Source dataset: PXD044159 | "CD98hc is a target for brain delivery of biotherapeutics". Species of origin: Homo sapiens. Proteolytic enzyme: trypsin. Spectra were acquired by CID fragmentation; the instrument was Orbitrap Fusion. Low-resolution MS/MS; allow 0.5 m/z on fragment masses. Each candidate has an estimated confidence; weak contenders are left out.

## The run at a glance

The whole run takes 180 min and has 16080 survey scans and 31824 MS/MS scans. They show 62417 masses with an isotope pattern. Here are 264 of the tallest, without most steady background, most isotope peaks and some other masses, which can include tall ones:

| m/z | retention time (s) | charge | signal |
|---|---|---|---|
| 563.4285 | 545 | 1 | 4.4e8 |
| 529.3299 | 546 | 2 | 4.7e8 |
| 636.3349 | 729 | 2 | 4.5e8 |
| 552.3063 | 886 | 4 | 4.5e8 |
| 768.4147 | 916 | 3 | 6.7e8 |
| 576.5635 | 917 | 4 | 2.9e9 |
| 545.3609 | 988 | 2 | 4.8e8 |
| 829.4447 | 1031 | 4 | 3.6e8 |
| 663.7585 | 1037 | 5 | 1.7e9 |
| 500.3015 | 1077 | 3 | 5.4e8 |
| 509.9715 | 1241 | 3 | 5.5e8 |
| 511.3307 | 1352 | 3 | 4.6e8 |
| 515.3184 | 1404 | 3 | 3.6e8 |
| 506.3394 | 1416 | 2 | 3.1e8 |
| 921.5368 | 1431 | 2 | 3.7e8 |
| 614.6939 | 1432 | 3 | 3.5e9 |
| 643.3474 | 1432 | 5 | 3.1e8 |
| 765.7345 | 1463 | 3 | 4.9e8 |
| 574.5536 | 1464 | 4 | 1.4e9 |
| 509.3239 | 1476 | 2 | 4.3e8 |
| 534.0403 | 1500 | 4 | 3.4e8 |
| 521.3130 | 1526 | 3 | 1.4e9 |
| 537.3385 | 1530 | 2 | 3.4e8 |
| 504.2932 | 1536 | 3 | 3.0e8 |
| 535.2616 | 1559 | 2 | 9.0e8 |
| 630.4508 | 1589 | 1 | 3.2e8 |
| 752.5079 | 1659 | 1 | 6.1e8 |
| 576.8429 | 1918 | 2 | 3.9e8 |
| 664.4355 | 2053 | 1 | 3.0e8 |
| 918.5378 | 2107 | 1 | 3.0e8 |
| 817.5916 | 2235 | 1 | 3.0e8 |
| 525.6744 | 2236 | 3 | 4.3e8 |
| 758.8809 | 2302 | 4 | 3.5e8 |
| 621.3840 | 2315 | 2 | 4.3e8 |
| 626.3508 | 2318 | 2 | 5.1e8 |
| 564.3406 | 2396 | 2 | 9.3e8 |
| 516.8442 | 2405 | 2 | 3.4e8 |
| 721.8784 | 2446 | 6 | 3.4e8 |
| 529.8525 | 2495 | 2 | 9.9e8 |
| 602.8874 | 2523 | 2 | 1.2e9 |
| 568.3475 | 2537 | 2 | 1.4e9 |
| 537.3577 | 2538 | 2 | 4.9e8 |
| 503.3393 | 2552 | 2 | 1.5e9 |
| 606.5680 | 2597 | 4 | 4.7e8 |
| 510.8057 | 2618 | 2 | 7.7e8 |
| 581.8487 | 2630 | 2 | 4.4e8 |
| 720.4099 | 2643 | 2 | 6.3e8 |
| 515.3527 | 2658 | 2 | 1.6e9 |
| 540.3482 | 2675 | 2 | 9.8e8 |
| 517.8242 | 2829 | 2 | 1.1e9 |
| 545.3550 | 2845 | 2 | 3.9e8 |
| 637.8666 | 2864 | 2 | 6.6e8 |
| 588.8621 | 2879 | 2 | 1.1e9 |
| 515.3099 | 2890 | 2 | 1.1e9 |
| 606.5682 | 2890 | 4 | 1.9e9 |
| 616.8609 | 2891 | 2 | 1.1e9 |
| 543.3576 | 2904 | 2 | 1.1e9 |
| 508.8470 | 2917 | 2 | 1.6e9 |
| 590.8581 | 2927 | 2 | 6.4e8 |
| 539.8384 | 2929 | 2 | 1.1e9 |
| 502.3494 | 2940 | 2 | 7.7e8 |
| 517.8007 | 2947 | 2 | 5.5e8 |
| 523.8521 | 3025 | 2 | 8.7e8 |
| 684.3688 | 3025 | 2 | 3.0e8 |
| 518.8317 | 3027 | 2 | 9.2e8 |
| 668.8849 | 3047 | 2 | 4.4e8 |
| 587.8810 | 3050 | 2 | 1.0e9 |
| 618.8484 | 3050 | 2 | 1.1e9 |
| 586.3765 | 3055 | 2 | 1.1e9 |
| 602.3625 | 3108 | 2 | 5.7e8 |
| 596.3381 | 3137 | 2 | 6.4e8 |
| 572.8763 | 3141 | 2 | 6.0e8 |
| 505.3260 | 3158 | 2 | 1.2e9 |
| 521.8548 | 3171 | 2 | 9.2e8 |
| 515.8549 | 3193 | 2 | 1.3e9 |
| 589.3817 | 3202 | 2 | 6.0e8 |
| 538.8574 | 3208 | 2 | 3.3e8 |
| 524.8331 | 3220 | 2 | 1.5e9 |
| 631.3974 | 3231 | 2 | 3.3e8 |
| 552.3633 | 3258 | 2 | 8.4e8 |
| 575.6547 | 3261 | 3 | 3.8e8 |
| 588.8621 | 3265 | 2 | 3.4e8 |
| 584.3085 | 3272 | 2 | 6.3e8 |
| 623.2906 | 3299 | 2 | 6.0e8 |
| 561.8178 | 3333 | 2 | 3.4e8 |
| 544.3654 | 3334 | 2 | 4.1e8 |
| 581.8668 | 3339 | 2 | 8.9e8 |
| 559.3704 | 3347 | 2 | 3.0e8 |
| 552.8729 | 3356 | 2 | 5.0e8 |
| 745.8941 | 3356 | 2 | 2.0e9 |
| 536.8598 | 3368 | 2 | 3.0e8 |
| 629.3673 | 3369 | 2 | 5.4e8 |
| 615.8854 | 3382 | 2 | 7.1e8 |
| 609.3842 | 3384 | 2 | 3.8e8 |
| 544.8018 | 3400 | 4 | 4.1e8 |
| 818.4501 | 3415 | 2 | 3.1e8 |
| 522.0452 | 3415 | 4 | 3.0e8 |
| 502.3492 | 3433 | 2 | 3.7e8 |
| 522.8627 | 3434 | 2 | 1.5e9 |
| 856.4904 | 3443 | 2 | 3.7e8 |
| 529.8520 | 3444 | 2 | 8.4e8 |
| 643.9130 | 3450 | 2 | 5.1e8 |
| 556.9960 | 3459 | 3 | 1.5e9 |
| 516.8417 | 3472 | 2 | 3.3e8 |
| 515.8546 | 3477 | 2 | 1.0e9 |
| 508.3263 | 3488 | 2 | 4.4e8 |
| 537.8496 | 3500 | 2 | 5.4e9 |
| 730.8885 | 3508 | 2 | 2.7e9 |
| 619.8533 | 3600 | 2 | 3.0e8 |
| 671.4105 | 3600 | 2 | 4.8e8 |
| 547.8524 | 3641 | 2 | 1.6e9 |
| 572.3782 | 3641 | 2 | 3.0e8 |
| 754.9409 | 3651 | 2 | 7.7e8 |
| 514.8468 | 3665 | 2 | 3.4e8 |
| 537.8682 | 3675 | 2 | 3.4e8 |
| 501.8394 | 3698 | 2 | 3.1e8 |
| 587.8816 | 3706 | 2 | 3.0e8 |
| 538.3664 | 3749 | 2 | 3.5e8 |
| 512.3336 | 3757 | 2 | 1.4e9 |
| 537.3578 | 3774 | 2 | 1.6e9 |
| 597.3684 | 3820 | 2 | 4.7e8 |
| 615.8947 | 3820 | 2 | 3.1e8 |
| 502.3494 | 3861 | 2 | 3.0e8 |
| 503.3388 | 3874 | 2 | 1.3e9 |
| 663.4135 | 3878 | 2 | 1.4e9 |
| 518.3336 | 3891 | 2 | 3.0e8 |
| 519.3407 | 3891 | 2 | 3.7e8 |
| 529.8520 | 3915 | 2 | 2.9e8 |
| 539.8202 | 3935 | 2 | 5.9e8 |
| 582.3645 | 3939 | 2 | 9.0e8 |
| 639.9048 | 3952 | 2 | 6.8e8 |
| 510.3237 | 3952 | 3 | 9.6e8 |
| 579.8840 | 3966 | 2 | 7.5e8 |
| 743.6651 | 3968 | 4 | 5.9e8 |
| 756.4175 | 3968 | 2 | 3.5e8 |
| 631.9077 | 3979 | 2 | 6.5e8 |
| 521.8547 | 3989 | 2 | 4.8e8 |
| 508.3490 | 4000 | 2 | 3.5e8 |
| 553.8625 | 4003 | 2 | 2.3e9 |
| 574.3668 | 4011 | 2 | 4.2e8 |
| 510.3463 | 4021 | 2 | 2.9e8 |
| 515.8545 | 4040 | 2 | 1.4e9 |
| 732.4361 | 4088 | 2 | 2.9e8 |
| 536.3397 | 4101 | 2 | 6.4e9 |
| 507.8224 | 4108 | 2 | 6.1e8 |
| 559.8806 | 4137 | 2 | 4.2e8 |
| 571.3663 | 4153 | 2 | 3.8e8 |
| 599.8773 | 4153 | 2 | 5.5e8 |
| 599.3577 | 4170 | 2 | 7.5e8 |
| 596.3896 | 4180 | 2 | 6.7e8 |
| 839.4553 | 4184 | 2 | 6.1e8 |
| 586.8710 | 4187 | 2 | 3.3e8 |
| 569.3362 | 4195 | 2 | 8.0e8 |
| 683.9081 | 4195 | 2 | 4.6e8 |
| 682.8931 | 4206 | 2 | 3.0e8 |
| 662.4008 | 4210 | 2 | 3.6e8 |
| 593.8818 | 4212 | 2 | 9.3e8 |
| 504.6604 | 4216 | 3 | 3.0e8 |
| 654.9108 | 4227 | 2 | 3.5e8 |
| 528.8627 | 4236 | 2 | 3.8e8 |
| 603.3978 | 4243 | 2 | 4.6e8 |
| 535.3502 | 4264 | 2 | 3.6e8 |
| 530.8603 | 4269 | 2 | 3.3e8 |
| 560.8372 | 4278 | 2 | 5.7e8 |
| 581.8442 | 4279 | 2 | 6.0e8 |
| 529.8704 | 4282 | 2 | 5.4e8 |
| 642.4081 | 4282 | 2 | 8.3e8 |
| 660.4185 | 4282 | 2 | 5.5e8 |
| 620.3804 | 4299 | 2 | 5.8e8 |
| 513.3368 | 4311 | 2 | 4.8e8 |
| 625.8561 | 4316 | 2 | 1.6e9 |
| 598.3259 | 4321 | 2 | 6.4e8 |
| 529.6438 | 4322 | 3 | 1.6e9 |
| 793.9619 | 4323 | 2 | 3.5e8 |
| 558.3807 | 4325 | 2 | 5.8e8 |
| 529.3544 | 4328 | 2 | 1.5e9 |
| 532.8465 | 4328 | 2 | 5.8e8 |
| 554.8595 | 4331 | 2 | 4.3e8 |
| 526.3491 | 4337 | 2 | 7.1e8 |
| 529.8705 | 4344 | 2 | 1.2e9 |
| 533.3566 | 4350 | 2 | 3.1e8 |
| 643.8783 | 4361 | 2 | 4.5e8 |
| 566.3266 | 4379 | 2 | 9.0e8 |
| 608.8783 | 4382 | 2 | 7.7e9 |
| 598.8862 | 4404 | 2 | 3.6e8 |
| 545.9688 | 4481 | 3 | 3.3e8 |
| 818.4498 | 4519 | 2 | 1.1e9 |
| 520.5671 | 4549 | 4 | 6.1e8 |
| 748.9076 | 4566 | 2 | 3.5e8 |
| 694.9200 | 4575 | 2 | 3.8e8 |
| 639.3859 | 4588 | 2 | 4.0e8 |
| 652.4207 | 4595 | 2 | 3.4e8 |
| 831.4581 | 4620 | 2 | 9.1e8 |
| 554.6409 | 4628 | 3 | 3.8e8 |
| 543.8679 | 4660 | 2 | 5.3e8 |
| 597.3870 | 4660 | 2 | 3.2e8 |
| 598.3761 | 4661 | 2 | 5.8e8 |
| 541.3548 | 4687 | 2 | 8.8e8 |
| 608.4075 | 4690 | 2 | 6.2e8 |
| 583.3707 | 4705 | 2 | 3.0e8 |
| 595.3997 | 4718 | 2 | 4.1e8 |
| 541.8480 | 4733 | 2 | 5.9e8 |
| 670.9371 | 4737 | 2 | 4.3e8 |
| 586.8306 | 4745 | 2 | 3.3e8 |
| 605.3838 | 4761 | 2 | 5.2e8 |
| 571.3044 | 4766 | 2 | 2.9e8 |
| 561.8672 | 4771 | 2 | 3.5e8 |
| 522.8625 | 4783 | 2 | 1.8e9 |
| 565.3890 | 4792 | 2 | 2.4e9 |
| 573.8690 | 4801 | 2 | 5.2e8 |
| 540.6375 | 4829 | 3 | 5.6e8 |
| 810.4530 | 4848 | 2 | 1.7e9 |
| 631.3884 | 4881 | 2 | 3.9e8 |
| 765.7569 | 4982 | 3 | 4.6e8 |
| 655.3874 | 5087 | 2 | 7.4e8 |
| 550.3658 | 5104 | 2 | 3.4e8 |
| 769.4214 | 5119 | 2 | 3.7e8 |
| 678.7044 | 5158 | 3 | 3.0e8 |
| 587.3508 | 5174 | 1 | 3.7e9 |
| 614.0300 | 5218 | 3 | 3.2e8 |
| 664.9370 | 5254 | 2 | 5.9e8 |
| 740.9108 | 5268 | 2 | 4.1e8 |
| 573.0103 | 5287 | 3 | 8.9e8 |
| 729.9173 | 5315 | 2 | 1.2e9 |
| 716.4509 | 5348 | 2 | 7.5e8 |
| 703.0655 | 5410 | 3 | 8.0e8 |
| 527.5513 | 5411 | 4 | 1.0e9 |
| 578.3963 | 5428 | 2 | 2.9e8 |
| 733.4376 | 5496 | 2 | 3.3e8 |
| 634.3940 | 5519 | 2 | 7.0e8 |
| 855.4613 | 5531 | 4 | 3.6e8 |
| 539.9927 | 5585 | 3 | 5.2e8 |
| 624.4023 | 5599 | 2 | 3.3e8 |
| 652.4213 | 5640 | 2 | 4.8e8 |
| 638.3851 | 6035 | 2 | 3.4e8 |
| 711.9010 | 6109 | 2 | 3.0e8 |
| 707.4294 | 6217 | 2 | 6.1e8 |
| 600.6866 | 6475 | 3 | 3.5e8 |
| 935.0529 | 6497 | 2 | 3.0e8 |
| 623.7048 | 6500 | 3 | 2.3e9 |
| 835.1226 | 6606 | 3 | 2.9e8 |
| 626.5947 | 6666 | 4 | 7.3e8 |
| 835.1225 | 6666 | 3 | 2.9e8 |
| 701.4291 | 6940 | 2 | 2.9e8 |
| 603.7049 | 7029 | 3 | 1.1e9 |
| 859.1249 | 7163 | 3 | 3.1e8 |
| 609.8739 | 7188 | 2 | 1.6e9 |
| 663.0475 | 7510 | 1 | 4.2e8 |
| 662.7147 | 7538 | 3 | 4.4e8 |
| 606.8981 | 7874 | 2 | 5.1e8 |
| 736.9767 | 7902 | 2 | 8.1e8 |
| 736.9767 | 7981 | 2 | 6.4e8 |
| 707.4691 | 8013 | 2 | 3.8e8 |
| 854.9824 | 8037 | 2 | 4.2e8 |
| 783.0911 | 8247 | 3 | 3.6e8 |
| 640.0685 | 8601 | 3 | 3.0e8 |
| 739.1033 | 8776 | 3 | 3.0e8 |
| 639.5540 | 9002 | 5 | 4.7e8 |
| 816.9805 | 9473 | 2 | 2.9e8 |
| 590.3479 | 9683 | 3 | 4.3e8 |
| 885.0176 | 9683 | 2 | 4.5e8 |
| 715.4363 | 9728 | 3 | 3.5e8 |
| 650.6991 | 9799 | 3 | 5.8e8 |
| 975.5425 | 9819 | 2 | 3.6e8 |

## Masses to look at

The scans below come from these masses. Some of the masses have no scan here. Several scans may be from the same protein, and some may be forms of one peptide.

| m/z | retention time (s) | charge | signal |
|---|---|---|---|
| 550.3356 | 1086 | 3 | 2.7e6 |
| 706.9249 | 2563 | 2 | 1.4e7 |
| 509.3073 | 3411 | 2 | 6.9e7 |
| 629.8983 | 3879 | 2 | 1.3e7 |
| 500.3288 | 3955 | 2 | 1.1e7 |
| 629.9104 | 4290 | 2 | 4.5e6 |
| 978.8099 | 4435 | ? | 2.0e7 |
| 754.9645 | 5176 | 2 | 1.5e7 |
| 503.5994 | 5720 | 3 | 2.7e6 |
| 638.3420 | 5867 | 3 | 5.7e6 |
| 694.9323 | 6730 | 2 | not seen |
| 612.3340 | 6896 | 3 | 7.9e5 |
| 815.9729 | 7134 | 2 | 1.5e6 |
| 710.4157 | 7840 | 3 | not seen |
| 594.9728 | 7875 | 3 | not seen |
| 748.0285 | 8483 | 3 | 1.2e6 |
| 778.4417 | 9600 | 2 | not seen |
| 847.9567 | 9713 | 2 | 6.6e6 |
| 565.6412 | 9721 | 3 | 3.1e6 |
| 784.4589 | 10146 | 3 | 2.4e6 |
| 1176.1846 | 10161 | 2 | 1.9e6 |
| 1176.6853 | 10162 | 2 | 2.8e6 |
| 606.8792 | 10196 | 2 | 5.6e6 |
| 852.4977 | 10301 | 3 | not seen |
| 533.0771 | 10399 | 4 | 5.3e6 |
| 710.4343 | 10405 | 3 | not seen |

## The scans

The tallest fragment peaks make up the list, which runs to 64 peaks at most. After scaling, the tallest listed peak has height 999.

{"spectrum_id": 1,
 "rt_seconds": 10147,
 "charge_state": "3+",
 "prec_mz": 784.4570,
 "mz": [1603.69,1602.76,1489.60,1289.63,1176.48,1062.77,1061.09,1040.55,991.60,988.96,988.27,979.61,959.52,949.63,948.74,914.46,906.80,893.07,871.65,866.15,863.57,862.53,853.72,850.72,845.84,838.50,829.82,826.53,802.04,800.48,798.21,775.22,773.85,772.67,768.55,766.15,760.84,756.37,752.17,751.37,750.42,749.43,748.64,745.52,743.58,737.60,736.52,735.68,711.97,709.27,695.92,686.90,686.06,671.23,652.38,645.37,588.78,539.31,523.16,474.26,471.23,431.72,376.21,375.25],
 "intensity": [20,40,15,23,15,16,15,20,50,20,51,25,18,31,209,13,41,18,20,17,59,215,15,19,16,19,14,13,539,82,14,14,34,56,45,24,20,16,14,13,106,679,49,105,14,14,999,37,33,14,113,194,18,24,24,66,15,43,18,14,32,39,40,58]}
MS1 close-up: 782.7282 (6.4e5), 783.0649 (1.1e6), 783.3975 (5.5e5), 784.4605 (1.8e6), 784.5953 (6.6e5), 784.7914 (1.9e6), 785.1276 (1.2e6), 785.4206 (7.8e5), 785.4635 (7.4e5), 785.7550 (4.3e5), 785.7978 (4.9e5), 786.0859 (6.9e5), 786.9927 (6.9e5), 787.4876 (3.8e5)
Match: [TMT6plex]-LQPQTTYDITVLPIYK[TMT6plex], 99%
Source protein: Collagen alpha-1(XII) chain (COL12A1, Q99715)
Ions assigned: 375.25 (y4^2); 431.72 (y5^2); 471.23 (b2); 539.31 (y2); 645.37 (b9^2); 652.38 (y3); 686.90 (b10-H2O^2); 695.92 (b10^2); 736.52 (b11-H2O^2); 745.52 (b11^2); 749.43 (y4); 750.42 (y4 13C); 802.04 (b12^2); 862.53 (y5); 863.57 (y5 13C); 979.61 (b15-H2O^2); 1289.63 (b9); 1602.76 (b12); 1603.69 (b12 13C)

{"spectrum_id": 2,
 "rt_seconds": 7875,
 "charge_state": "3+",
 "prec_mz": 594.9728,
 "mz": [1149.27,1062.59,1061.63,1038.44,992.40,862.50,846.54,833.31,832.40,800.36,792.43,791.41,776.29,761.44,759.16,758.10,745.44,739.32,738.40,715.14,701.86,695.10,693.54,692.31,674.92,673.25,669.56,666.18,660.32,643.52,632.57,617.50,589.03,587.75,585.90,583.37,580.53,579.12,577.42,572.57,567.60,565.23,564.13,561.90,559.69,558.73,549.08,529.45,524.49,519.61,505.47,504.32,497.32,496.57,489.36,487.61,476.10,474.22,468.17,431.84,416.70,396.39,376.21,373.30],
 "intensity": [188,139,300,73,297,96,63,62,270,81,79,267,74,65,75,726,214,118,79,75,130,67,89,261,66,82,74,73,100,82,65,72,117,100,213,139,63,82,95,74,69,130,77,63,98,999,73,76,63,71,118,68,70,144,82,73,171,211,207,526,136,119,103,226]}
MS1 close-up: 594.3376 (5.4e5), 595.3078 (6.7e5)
Match: [TMT6plex]-SFDIVC[Carbamidomethyl]SPVWTSR, 99%
Source protein: Collagen alpha-1(XII) chain (COL12A1, Q99715)
Ions assigned: 373.30 (y6^2); 416.70 (y7^2); 476.10 (b6^2); 496.57 (y8^2); 579.12 (b3); 589.03 (p-H2O^3); 660.32 (y11^2); 692.31 (b4); 701.86 (b10-H2O^2); 745.44 (y6); 761.44 (b11^2); 791.41 (b5); 792.43 (b5 13C); 832.40 (y7); 833.31 (y7 13C); 992.40 (y8); 1038.44 (b7)

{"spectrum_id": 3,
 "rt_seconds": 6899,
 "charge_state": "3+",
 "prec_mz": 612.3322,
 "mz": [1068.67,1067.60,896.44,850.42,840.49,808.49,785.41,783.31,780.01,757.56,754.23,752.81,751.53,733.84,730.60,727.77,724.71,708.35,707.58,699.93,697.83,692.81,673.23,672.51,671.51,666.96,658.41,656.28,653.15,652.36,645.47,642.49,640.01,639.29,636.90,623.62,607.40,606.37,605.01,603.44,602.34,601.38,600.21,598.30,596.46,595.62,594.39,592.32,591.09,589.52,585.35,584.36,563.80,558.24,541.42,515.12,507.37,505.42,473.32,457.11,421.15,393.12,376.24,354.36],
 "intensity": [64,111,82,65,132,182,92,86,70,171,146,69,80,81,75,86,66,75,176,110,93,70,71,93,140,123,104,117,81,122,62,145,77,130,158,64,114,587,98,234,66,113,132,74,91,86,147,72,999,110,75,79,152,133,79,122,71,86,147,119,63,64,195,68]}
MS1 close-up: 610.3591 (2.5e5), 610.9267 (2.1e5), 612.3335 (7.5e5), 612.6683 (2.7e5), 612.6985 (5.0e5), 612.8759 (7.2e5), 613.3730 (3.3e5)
Match: [TMT6plex]-FQFVGIENIHVM[Oxidation]R, 99%
Source protein: Phosphatidylinositol-3,5-bisphosphate 3-phosphatase MTMR6 (MTMR6, Q9Y217)
Ions assigned: 393.12 (y6^2); 421.15 (y3); 505.42 (b2 or y8-H2O^2); 558.24 (y4); 606.37 (p-H2O^3); 639.29 (b9^2); 652.36 (b3); 671.51 (y5); 751.53 (b4); 757.56 (b11^2); 785.41 (y6); 808.49 (b5)

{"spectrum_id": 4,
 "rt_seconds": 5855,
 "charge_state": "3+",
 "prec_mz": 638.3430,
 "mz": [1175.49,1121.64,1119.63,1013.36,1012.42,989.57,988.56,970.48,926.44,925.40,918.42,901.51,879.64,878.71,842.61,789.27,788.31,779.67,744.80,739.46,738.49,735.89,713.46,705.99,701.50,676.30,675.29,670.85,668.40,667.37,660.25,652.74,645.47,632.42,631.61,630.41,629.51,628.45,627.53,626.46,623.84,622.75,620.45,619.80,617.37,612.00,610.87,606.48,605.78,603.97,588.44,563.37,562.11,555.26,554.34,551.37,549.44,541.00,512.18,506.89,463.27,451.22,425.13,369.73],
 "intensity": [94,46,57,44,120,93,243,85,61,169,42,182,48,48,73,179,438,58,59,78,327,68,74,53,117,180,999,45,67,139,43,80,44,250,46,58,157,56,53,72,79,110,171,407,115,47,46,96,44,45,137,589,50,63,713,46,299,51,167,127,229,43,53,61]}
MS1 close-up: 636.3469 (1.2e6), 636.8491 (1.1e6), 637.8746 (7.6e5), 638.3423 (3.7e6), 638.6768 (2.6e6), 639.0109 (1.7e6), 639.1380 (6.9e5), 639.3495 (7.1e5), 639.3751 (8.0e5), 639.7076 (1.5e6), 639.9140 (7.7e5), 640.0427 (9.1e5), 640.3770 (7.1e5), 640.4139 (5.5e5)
Match: [TMT6plex]-PLNIAYSHIYSSYR, 99%
Source protein: Cytoplasmic FMR1-interacting protein 2 (CYFIP2, Q96F07)
Ions assigned: 425.13 (y3); 463.27 (y7^2); 506.89 (y8^2); 512.18 (y4); 554.34 (b3); 555.26 (b3 13C); 563.37 (b8^2); 588.44 (y9^2); 610.87 (b9-H2O^2); 619.80 (b9^2); 632.42 (p-H2O^3); 667.37 (b4); 668.40 (b4 13C); 675.29 (y5); 676.30 (y5 13C); 701.50 (b10^2); 738.49 (b5); 739.46 (b5 13C); 744.80 (b11^2); 788.31 (y6); 789.27 (y6 13C); 901.51 (b6); 925.40 (y7); 926.44 (y7 13C); 970.48 (b7-H2O); 988.56 (b7); 989.57 (b7 13C); 1012.42 (y8); 1013.36 (y8 13C); 1175.49 (y9)

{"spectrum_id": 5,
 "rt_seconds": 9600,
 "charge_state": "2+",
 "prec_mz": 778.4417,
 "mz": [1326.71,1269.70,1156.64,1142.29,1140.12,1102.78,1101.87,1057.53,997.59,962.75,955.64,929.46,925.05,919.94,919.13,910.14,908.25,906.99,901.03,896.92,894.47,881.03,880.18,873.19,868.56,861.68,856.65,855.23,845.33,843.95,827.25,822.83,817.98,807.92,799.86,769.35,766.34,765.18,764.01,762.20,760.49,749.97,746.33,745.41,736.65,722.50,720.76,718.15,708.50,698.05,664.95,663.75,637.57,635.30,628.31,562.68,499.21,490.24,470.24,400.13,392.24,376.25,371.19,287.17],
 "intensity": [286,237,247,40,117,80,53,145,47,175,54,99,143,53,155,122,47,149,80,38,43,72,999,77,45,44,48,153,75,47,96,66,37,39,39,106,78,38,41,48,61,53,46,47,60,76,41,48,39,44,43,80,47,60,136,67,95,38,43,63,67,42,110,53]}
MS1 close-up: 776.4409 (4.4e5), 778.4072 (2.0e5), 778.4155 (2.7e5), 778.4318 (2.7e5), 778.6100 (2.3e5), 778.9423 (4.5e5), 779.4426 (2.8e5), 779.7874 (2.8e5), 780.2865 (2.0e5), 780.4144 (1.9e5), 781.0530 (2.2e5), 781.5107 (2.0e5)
Match: no reliable match

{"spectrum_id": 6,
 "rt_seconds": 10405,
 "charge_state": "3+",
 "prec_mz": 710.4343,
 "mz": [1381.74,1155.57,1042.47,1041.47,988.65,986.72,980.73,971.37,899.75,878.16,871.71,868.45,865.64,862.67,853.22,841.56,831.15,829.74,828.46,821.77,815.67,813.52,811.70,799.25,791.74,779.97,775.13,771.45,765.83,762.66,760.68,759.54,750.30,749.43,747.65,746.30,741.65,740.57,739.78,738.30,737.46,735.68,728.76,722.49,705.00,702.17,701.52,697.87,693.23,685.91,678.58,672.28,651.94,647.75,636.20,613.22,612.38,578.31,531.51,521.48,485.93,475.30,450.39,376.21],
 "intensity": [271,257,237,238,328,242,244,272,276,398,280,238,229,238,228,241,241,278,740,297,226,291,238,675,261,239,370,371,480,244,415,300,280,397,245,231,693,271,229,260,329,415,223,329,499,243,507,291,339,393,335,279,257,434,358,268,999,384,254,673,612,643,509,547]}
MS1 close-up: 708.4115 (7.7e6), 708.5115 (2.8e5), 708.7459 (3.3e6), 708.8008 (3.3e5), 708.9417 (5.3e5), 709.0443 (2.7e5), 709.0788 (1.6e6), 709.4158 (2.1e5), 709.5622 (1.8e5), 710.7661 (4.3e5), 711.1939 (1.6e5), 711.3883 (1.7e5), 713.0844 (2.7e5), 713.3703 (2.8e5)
Match: [TMT6plex]-QILEDAAALIIHHVK[TMT6plex], 99%
Source protein: Paired amphipathic helix protein Sin3a (SIN3A, Q96ST3)
Ions assigned: 376.21 (y1); 475.30 (y2); 485.93 (b7^2); 521.48 (b8^2); 578.31 (b9^2); 612.38 (y3); 613.22 (y3 13C); 749.43 (y4); 759.54 (b12^2); 828.46 (b5); 862.67 (y5); 868.45 (b14-H2O^2); 1041.47 (b8)

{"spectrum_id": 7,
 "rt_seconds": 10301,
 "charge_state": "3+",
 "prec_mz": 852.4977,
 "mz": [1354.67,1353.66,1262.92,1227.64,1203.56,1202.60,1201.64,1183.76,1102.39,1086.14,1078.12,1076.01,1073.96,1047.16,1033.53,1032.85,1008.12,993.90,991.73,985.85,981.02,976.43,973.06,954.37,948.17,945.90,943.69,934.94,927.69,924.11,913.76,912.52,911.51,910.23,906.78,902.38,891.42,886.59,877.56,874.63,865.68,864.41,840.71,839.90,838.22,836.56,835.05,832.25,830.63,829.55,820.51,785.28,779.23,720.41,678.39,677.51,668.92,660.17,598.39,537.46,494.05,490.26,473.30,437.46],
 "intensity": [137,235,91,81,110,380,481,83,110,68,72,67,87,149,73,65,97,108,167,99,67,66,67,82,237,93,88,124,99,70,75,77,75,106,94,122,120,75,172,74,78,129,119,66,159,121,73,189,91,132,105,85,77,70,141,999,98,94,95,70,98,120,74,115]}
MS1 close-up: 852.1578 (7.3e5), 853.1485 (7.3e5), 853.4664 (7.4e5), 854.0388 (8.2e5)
Match: [TMT6plex]-IGVVFQISQPPEQELGINK[TMT6plex] as its M+1 isotope, 80%
Source protein: Brefeldin A-inhibited guanine nucleotide-exchange protein 1 (ARFGEF1, Q9Y6D6), if the peptide is right
Ions assigned: 473.30 (y2-NH3); 490.26 (y2); 598.39 (b4); 660.17 (y4); 677.51 (y10^2); 785.28 (y12^2); 891.42 (b14^2); 902.38 (y6); 948.17 (b15^2); 976.43 (b16^2); 1078.12 (y17^2); 1201.64 (b9); 1202.60 (b9 13C); 1353.66 (y10); 1354.67 (y10 13C)

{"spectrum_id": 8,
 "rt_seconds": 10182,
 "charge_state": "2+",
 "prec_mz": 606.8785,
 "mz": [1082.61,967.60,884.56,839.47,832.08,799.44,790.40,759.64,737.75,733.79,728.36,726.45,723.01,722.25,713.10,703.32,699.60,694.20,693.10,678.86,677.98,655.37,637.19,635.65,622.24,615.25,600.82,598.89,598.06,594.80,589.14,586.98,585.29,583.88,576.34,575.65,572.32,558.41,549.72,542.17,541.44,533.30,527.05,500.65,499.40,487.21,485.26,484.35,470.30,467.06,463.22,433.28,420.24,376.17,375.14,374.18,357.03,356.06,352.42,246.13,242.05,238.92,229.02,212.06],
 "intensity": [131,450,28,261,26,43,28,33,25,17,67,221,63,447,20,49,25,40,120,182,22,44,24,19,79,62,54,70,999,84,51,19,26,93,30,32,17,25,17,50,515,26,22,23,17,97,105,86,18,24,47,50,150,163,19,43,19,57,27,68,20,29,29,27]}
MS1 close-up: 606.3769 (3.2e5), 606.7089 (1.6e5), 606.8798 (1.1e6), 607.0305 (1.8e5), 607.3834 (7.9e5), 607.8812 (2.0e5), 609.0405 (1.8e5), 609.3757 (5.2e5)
Match: [TMT6plex]-ALALGALQNI, 99%
Source protein: Collagen alpha-1(XII) chain (COL12A1, Q99715)
Ions assigned: 229.02 (y2-NH3); 246.13 (y2); 356.06 (y3-H2O); 374.18 (y3); 485.26 (b3); 487.21 (y4); 558.41 (y5); 598.06 (p-H2O^2); 615.25 (y6); 655.37 (b5); 726.45 (b6); 728.36 (y7); 799.44 (y8); 839.47 (b7); 967.60 (b8)

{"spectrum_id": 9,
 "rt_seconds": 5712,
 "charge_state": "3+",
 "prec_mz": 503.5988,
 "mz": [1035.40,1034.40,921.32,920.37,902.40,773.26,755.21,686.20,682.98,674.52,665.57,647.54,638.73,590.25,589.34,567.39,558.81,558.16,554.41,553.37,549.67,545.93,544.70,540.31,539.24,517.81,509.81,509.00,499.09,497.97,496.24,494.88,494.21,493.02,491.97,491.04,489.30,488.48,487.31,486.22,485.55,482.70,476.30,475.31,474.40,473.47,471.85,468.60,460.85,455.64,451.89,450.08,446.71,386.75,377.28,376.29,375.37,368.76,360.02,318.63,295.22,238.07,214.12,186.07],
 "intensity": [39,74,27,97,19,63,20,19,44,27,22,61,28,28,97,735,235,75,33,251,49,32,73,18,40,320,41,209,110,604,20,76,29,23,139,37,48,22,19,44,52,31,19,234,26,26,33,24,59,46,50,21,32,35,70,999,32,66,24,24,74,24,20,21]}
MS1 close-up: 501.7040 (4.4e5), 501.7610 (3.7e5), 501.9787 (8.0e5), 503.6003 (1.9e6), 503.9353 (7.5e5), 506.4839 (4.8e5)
Match: SGAWHFSFNVK[TMT6plex], 99%
Source protein: Band 4.1-like protein 3 (EPB41L3, Q9Y2J2)
Ions assigned: 376.29 (y1); 377.28 (y1 13C); 460.85 (b8^2); 475.31 (y2); 476.30 (y2 13C); 497.97 (p-H2O^3); 509.00 (b9-H2O^2 or b9-NH3^2); 517.81 (b9^2); 539.24 (b5); 540.31 (b5 13C); 567.39 (b10^2); 589.34 (y3); 590.25 (y3 13C); 647.54 (y8^2); 682.98 (y9^2); 686.20 (b6); 773.26 (b7); 920.37 (b8); 921.32 (b8 13C); 1034.40 (b9); 1035.40 (b9 13C)

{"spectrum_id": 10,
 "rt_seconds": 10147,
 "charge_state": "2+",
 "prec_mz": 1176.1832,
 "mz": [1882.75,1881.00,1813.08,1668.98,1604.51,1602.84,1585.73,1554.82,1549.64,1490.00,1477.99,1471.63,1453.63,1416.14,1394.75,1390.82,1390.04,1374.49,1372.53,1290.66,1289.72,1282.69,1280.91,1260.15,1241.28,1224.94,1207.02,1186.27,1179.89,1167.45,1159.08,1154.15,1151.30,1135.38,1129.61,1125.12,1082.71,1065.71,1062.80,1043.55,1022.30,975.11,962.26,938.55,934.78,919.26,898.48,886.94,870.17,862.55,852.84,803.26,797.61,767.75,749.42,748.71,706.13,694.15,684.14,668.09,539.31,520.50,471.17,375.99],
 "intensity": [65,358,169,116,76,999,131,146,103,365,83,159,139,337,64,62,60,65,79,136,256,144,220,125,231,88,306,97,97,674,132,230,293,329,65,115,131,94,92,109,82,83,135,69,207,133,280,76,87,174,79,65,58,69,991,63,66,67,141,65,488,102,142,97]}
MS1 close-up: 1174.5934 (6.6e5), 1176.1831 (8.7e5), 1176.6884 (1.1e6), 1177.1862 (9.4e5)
The same neutral mass as scan 1, at another charge and at about the same time. The peaks in common include scan 1's b2, b9, b12, y2, y4 and y5.
Match: [TMT6plex]-LQPQTTYDITVLPIYK[TMT6plex], 99%
Source protein: Collagen alpha-1(XII) chain (COL12A1, Q99715)
Ions assigned: 471.17 (b2); 539.31 (y2); 749.42 (y4); 797.61 (b5); 862.55 (y5); 898.48 (b6); 1043.55 (b7-H2O); 1062.80 (y7); 1167.45 (p-H2O^2); 1289.72 (b9); 1390.82 (b10); 1554.82 (y11); 1585.73 (b12-NH3); 1602.84 (b12); 1813.08 (b14); 1881.00 (y14)

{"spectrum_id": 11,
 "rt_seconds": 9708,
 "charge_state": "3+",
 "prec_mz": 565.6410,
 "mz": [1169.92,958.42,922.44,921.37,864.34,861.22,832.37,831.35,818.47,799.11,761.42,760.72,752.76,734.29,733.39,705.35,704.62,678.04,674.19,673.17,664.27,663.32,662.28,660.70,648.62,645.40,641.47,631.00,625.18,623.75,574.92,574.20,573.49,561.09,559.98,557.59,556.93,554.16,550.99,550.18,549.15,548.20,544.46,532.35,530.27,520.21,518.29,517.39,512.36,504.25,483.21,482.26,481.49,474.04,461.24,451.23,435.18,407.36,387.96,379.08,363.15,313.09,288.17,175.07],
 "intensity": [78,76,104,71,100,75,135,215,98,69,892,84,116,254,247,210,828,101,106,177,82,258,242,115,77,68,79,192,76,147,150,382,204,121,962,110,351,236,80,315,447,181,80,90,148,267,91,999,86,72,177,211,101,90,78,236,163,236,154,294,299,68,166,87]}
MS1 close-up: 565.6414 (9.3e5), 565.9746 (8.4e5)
Match: [TMT6plex]-GGN[Deamidated]TLTGMALNFIR, 90%
Source protein: Collagen alpha-1(XII) chain (COL12A1, Q99715)
Ions assigned: 175.07 (y1); 288.17 (y2); 435.18 (y3); 461.24 (y8^2); 481.49 (b8^2); 517.39 (b9^2); 549.15 (y4); 574.20 (b10^2); 631.00 (b11^2); 662.28 (y5); 673.17 (b5); 704.62 (y13^2 or b12^2); 733.39 (y6); 760.72 (b13^2); 831.35 (b7); 832.37 (b7 13C); 864.34 (y7); 921.37 (y8)

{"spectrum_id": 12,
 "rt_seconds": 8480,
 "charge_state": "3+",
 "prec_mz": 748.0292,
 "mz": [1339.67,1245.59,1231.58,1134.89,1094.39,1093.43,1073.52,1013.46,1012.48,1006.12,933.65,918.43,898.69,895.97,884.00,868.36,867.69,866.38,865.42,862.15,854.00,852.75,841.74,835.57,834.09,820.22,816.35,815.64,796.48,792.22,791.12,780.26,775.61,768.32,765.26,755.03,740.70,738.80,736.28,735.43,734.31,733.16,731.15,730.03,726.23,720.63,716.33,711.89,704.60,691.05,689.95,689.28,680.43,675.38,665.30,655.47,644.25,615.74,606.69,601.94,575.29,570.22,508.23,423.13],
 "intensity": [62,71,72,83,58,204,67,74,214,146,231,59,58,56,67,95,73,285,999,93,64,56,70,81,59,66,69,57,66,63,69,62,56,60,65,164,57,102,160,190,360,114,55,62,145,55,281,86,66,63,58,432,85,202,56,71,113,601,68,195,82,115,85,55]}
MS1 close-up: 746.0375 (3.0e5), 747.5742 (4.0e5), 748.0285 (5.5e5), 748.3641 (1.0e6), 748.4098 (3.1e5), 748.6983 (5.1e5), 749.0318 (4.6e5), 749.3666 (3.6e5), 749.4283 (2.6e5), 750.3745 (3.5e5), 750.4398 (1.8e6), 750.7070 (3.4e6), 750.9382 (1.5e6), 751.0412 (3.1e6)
Match: [TMT6plex]-FGNADGAAC[Carbamidomethyl]HFPFIFEGR, 99%
Source protein: Matrix metalloproteinase-9 (MMP9, P14780)
Ions assigned: 508.23 (y4); 575.29 (y9^2); 615.74 (b10^2); 655.47 (y10^2); 680.43 (b11-H2O^2); 689.28 (b11^2); 716.33 (b5-H2O); 726.23 (y12^2); 734.31 (b5); 735.43 (b5 13C); 755.03 (y13^2); 768.32 (y6); 865.42 (y7); 866.38 (y7 13C); 868.36 (b14^2); 933.65 (y17^2); 1006.12 (b16^2); 1012.48 (y8); 1013.46 (y8 13C); 1093.43 (b9); 1094.39 (b9 13C)

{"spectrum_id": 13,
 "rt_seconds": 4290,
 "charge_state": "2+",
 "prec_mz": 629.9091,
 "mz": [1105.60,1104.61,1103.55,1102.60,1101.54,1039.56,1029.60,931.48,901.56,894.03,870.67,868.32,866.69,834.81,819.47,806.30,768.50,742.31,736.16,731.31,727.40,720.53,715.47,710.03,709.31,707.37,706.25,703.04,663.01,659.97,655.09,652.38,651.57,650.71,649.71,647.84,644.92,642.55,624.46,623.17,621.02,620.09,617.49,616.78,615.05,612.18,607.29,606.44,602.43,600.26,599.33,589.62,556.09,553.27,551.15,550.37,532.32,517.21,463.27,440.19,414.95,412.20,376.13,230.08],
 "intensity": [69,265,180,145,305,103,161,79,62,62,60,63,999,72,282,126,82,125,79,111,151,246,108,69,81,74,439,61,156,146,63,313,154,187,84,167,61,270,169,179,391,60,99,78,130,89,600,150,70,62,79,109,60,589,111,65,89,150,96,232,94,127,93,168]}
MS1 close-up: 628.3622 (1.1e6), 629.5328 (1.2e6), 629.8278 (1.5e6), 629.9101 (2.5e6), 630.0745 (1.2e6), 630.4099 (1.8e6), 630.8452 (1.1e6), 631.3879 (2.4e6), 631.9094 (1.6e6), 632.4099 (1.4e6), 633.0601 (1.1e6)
Match: [TMT6plex]-PIIVGSSK[TMT6plex], 99%
Source protein: Phosphatidylinositol-3,5-bisphosphate 3-phosphatase MTMR6 (MTMR6, Q9Y217)
Ions assigned: 376.13 (y1); 412.20 (a2); 440.19 (b2); 463.27 (y2); 532.32 (y3-H2O); 550.37 (y3); 553.27 (b3); 607.29 (y4); 621.02 (p-H2O^2); 652.38 (b4); 706.25 (y5); 707.37 (y5 13C); 709.31 (b5); 819.47 (y6)

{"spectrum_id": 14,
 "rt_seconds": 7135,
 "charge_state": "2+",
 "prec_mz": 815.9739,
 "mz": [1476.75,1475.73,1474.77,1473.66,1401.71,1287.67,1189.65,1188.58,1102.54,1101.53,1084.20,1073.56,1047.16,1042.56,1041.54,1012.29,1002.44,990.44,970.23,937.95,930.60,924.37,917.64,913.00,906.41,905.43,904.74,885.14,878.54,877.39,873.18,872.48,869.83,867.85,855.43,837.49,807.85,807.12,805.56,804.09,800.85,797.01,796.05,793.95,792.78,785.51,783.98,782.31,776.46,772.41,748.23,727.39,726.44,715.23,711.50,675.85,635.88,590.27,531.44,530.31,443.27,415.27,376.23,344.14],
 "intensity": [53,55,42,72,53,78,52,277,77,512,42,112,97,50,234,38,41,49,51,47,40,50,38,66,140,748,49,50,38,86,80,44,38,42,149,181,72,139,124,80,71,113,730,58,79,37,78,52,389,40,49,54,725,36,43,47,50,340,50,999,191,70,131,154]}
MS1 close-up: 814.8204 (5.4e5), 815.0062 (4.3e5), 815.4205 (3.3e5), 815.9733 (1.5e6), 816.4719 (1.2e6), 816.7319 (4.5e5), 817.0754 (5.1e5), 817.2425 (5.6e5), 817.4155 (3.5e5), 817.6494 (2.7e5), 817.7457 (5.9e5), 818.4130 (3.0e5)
Match: [TMT6plex]-NVFWEPVPGK[TMT6plex], 99%
Source protein: Collagen alpha-1(XII) chain (COL12A1, Q99715)
Ions assigned: 344.14 (b1); 376.23 (y1); 443.27 (b2); 530.31 (y3); 531.44 (y3 13C); 590.27 (b3); 726.44 (y5); 727.39 (y5 13C); 776.46 (b4); 807.12 (p-H2O^2); 837.49 (y6-H2O); 855.43 (y6); 877.39 (a5); 905.43 (b5); 906.41 (b5 13C); 1002.44 (b6); 1041.54 (y7); 1042.56 (y7 13C); 1073.56 (a7); 1101.53 (b7); 1102.54 (b7 13C); 1188.58 (y8); 1189.65 (y8 13C); 1287.67 (y9)

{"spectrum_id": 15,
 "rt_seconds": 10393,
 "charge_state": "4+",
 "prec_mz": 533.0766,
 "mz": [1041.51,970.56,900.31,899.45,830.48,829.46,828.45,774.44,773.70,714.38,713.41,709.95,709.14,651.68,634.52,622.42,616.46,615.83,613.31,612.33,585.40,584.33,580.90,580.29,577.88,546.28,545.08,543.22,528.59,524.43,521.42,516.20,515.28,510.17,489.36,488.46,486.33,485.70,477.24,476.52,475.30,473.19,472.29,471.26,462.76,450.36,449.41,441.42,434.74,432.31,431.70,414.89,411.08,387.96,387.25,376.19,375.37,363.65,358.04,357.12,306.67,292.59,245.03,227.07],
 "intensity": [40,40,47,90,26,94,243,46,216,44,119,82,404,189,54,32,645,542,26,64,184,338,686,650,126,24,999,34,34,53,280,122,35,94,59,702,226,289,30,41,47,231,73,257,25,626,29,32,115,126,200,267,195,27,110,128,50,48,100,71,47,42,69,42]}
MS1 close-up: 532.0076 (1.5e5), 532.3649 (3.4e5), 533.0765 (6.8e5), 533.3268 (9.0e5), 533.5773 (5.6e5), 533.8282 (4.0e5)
Same neutral mass as scan 6, in a different charge state and at about the same time. Recurring here: that scan's b5, b7^2, b8, b8^2, b9^2, y1, y2 and y3.
Match: [TMT6plex]-QILEDAAALIIHHVK[TMT6plex], 99%
Source protein: Paired amphipathic helix protein Sin3a (SIN3A, Q96ST3)
Ions assigned: 306.67 (y3^2); 358.04 (b1); 375.37 (y4^2); 376.19 (y1); 387.25 (y8^3); 411.08 (y9^3); 414.89 (b5^2); 431.70 (y5^2); 434.74 (y10^3); 450.36 (b6^2); 471.26 (b2); 472.29 (b2 13C); 473.19 (y11^3); 475.30 (y2); 485.70 (b7^2); 488.46 (y6^2); 516.20 (y12^3); 521.42 (b8^2); 545.08 (y7^2); 577.88 (b9^2); 580.29 (y8^2); 584.33 (b3); 612.33 (y3); 613.31 (y3 13C); 615.83 (y9^2); 634.52 (b10^2); 651.68 (y10^2); 709.14 (y11^2); 713.41 (b4); 714.38 (b4 13C); 773.70 (y12^2); 828.45 (b5); 829.46 (b5 13C); 899.45 (b6); 900.31 (b6 13C); 970.56 (b7); 1041.51 (b8)

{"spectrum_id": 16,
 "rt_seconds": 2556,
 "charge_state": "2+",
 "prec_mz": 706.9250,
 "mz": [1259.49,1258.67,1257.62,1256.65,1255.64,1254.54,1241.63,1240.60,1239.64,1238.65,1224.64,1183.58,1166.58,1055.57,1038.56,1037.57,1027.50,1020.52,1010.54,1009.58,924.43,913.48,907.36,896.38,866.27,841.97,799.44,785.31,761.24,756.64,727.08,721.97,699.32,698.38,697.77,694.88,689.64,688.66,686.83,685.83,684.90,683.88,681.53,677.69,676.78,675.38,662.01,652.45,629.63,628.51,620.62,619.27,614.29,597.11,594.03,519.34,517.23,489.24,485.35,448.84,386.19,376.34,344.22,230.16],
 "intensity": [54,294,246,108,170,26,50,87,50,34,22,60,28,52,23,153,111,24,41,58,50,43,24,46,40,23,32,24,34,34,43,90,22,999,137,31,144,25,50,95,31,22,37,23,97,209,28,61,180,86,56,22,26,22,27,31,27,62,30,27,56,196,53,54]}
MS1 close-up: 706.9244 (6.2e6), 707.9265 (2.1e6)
Match: [TMT6plex]-RNNFYIK[TMT6plex], 99%
Source protein: Band 4.1-like protein 3 (EPB41L3, Q9Y2J2)
Ions assigned: 376.34 (y1); 386.19 (b1); 489.24 (y2); 614.29 (b3); 652.45 (y3); 697.77 (p-H2O^2); 799.44 (y4); 907.36 (b5-NH3); 913.48 (y5); 924.43 (b5); 1020.52 (b6-NH3); 1027.50 (y6); 1037.57 (b6); 1038.56 (b6 13C)

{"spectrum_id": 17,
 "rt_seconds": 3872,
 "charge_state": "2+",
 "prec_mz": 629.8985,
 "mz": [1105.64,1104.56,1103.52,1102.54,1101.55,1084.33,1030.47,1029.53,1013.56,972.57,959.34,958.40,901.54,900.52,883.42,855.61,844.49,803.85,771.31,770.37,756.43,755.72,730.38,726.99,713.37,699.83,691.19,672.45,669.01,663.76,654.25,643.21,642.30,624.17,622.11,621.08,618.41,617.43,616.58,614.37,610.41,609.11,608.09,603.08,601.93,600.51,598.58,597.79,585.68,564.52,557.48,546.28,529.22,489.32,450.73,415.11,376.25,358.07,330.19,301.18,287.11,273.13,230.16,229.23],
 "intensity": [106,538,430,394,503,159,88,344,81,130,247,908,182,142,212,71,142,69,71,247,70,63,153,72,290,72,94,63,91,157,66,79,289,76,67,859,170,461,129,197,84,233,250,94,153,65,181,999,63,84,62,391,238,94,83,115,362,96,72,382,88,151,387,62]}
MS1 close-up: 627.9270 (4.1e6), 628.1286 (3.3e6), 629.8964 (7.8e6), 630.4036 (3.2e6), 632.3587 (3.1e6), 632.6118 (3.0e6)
Match: unassigned

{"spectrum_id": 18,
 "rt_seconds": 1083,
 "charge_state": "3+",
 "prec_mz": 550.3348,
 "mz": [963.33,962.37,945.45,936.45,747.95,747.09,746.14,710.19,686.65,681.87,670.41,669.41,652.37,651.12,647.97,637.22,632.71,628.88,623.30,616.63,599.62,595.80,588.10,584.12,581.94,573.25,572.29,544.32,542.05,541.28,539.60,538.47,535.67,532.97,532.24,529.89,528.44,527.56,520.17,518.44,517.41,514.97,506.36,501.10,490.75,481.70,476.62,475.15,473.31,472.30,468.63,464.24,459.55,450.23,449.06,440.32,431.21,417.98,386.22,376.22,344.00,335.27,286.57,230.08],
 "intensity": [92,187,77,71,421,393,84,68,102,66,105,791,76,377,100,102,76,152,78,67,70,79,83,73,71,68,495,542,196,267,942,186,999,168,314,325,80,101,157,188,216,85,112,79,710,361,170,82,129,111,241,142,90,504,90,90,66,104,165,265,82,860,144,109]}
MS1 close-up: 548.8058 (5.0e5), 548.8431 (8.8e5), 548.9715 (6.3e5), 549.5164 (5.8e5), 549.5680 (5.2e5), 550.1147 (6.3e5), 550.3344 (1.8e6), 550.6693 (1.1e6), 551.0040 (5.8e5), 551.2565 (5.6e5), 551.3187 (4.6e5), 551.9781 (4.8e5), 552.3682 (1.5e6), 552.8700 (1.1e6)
Match: [TMT6plex]-RHPTGTTPPVK[TMT6plex], 99%
Source protein: Paired amphipathic helix protein Sin3a (SIN3A, Q96ST3)
Ions assigned: 335.27 (y4^2); 376.22 (y1); 386.22 (b1); 431.21 (b6-H2O^2); 440.32 (b6^2); 475.15 (y2); 481.70 (b7-H2O^2); 490.75 (b7^2); 506.36 (b2-NH3 or y8-H2O^2); 539.60 (b8^2); 544.32 (p-H2O^3); 572.29 (y3); 573.25 (y3 13C); 588.10 (b9^2); 623.30 (y10-H2O^2); 632.71 (y10^2); 637.22 (b10^2); 669.41 (y4); 670.41 (y4 13C)

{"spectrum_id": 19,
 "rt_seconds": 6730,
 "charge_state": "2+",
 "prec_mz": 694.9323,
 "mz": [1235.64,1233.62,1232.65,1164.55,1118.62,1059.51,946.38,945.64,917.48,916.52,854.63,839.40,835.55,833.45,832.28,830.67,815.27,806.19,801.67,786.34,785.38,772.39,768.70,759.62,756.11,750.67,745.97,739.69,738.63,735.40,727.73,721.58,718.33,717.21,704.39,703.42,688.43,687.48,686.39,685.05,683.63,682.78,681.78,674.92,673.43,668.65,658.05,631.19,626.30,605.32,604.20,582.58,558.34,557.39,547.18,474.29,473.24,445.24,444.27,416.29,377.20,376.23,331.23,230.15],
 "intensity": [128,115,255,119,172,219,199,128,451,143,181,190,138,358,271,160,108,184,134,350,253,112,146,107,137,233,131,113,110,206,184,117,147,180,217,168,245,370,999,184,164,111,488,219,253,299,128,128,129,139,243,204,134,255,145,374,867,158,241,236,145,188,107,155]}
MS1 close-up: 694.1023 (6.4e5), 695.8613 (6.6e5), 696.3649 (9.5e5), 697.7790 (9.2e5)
Match: [TMT6plex]-TLIEVMPK[TMT6plex], 99%
Source protein: Cytoplasmic FMR1-interacting protein 2 (CYFIP2, Q96F07)
Ions assigned: 331.23 (b1); 376.23 (y1); 416.29 (a2); 444.27 (b2); 473.24 (y2); 474.29 (y2 13C); 557.39 (b3); 604.20 (y3); 703.42 (y4); 785.38 (b5); 832.28 (y5); 916.52 (b6)

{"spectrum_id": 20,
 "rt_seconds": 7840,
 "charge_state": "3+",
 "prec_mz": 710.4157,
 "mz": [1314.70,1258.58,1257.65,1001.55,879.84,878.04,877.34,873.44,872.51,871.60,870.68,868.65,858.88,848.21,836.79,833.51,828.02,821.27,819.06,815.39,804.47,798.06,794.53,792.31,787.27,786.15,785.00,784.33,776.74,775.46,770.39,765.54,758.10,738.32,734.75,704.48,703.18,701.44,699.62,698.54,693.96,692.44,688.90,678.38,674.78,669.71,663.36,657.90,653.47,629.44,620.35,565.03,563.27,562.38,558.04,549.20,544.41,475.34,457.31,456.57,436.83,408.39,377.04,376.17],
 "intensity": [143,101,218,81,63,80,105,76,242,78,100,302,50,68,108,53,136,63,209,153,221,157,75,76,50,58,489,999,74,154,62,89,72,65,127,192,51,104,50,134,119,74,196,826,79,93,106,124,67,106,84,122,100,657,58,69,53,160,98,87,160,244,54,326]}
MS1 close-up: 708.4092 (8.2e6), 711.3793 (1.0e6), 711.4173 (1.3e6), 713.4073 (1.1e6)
Match: [TMT6plex]-VFVQTPNLEGPGVSVK[TMT6plex], 99%
Source protein: Collagen alpha-1(XII) chain (COL12A1, Q99715)
Ions assigned: 376.17 (y1); 377.04 (y1 13C); 408.39 (y6^2); 436.83 (y7^2); 457.31 (y2-H2O); 475.34 (y2); 544.41 (y3-H2O); 558.04 (y9^2); 562.38 (y3); 563.27 (y3 13C); 565.03 (b8^2); 620.35 (b9-H2O^2); 629.44 (b9^2); 657.90 (b10^2); 663.36 (y11^2); 701.44 (y5-NH3); 704.48 (p-H2O^3); 734.75 (b12^2); 775.46 (b13-H2O^2); 784.33 (b13^2); 804.47 (b5); 815.39 (y6); 868.65 (b15-H2O^2); 872.51 (y7); 873.44 (y7 13C); 877.34 (b15^2); 1001.55 (y8); 1257.65 (b9); 1258.58 (b9 13C); 1314.70 (b10)

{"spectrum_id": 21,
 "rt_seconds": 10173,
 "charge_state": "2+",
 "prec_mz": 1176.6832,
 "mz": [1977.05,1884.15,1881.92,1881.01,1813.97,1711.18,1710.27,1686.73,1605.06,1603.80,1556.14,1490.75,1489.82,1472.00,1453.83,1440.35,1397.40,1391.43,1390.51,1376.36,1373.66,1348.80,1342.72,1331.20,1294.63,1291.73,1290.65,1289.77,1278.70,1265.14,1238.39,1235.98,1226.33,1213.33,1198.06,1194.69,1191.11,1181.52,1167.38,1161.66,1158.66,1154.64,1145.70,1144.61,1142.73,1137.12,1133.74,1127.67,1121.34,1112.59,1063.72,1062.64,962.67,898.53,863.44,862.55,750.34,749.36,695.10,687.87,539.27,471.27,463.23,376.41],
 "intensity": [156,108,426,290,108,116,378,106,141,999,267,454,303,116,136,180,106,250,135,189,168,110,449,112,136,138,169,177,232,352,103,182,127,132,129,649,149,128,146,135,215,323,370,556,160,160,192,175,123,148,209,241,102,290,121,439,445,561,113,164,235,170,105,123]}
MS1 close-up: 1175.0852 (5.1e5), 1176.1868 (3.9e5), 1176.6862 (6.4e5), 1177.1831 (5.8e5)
Match: no peptide assigned

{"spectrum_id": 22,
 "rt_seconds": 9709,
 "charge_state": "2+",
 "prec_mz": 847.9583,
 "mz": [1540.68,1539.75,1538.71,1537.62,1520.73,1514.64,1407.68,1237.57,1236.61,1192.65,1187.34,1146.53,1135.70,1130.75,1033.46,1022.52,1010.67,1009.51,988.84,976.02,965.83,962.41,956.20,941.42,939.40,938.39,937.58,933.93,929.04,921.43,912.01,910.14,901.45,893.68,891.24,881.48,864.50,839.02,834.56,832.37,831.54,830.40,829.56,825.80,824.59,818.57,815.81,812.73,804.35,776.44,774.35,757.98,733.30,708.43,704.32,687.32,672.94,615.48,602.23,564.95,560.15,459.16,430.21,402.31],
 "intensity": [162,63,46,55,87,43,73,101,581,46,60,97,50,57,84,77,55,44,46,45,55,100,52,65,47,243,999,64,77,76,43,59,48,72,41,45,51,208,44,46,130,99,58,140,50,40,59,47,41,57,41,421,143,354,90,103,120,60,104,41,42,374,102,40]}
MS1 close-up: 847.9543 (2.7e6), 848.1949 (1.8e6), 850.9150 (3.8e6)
The same neutral mass as scan 11, at another charge and at about the same time. Recurring here: that scan's b7, y6, y7 and y8.
Match: [TMT6plex]-GGN[Deamidated]TLTGMALNFIR, 99%
Source protein: Collagen alpha-1(XII) chain (COL12A1, Q99715)
Ions assigned: 459.16 (b3); 560.15 (b4); 733.30 (y6); 774.35 (b6); 831.54 (b7); 832.37 (b7 13C); 839.02 (p-H2O^2); 864.50 (y7); 921.43 (y8); 962.41 (b8); 1022.52 (y9); 1033.46 (b9); 1135.70 (y10); 1146.53 (b10); 1236.61 (y11); 1237.57 (y11 13C); 1407.68 (b12); 1520.73 (b13)

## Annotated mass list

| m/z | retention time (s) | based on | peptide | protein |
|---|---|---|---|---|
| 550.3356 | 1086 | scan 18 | [TMT6plex]-RHPTGTTPPVK[TMT6plex] | SIN3A |
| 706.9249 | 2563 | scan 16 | [TMT6plex]-RNNFYIK[TMT6plex] | EPB41L3 |
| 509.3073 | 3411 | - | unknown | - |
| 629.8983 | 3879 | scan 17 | unknown | - |
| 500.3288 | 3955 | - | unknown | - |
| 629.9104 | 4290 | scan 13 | [TMT6plex]-PIIVGSSK[TMT6plex] | MTMR6 |
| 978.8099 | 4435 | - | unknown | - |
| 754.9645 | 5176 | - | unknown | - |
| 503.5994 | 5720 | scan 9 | SGAWHFSFNVK[TMT6plex] | EPB41L3 |
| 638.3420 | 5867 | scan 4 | [TMT6plex]-PLNIAYSHIYSSYR | CYFIP2 |
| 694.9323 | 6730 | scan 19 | [TMT6plex]-TLIEVMPK[TMT6plex] | CYFIP2 |
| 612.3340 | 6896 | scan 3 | [TMT6plex]-FQFVGIENIHVM[Oxidation]R | MTMR6 |
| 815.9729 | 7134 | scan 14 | [TMT6plex]-NVFWEPVPGK[TMT6plex] | COL12A1 |
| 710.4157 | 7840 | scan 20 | [TMT6plex]-VFVQTPNLEGPGVSVK[TMT6plex] | COL12A1 |
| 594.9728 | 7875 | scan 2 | [TMT6plex]-SFDIVC[Carbamidomethyl]SPVWTSR | COL12A1 |
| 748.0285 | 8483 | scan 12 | [TMT6plex]-FGNADGAAC[Carbamidomethyl]HFPFIFEGR | MMP9 |
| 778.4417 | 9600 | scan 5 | unknown | - |
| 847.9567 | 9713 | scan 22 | [TMT6plex]-GGN[Deamidated]TLTGMALNFIR | COL12A1 |
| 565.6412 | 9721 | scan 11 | [TMT6plex]-GGN[Deamidated]TLTGMALNFIR | COL12A1 |
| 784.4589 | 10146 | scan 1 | [TMT6plex]-LQPQTTYDITVLPIYK[TMT6plex] | COL12A1 |
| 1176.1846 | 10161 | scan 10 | [TMT6plex]-LQPQTTYDITVLPIYK[TMT6plex] | COL12A1 |
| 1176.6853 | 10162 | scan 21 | unknown | - |
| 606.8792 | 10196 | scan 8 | [TMT6plex]-ALALGALQNI | COL12A1 |
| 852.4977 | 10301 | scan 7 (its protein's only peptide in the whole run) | [TMT6plex]-IGVVFQISQPPEQELGINK[TMT6plex] as its M+1 isotope (uncertain) | ARFGEF1, if the peptide is right (rests on one peptide) |
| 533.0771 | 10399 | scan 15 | [TMT6plex]-QILEDAAALIIHHVK[TMT6plex] | SIN3A |
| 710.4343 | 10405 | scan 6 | [TMT6plex]-QILEDAAALIIHHVK[TMT6plex] | SIN3A |

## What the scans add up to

- Scans 1, 2, 8, 10, 11, 14, 20 and 22: 6 peptides of Collagen alpha-1(XII) chain (COL12A1, Q99715). These scans cover residues 1055-1070, 1273-1286, 1583-1592, 2272-2287, 2385-2394 and 2705-2717 of its 3063 residues.
- Scans 3 and 13: 2 peptides of Phosphatidylinositol-3,5-bisphosphate 3-phosphatase MTMR6 (MTMR6, Q9Y217). These scans cover residues 172-179 and 266-278 of its 621 residues.
- Scans 4 and 19: 2 peptides of Cytoplasmic FMR1-interacting protein 2 (CYFIP2, Q96F07). These scans cover residues 917-930 and 975-982 of its 1278 residues.
- Scans 6, 15 and 18: 2 peptides of Paired amphipathic helix protein Sin3a (SIN3A, Q96ST3). These scans cover residues 429-439 and 785-799 of its 1273 residues.
- Scans 9 and 16: 2 peptides of Band 4.1-like protein 3 (EPB41L3, Q9Y2J2). These scans cover residues 177-187 and 344-350 of its 1087 residues.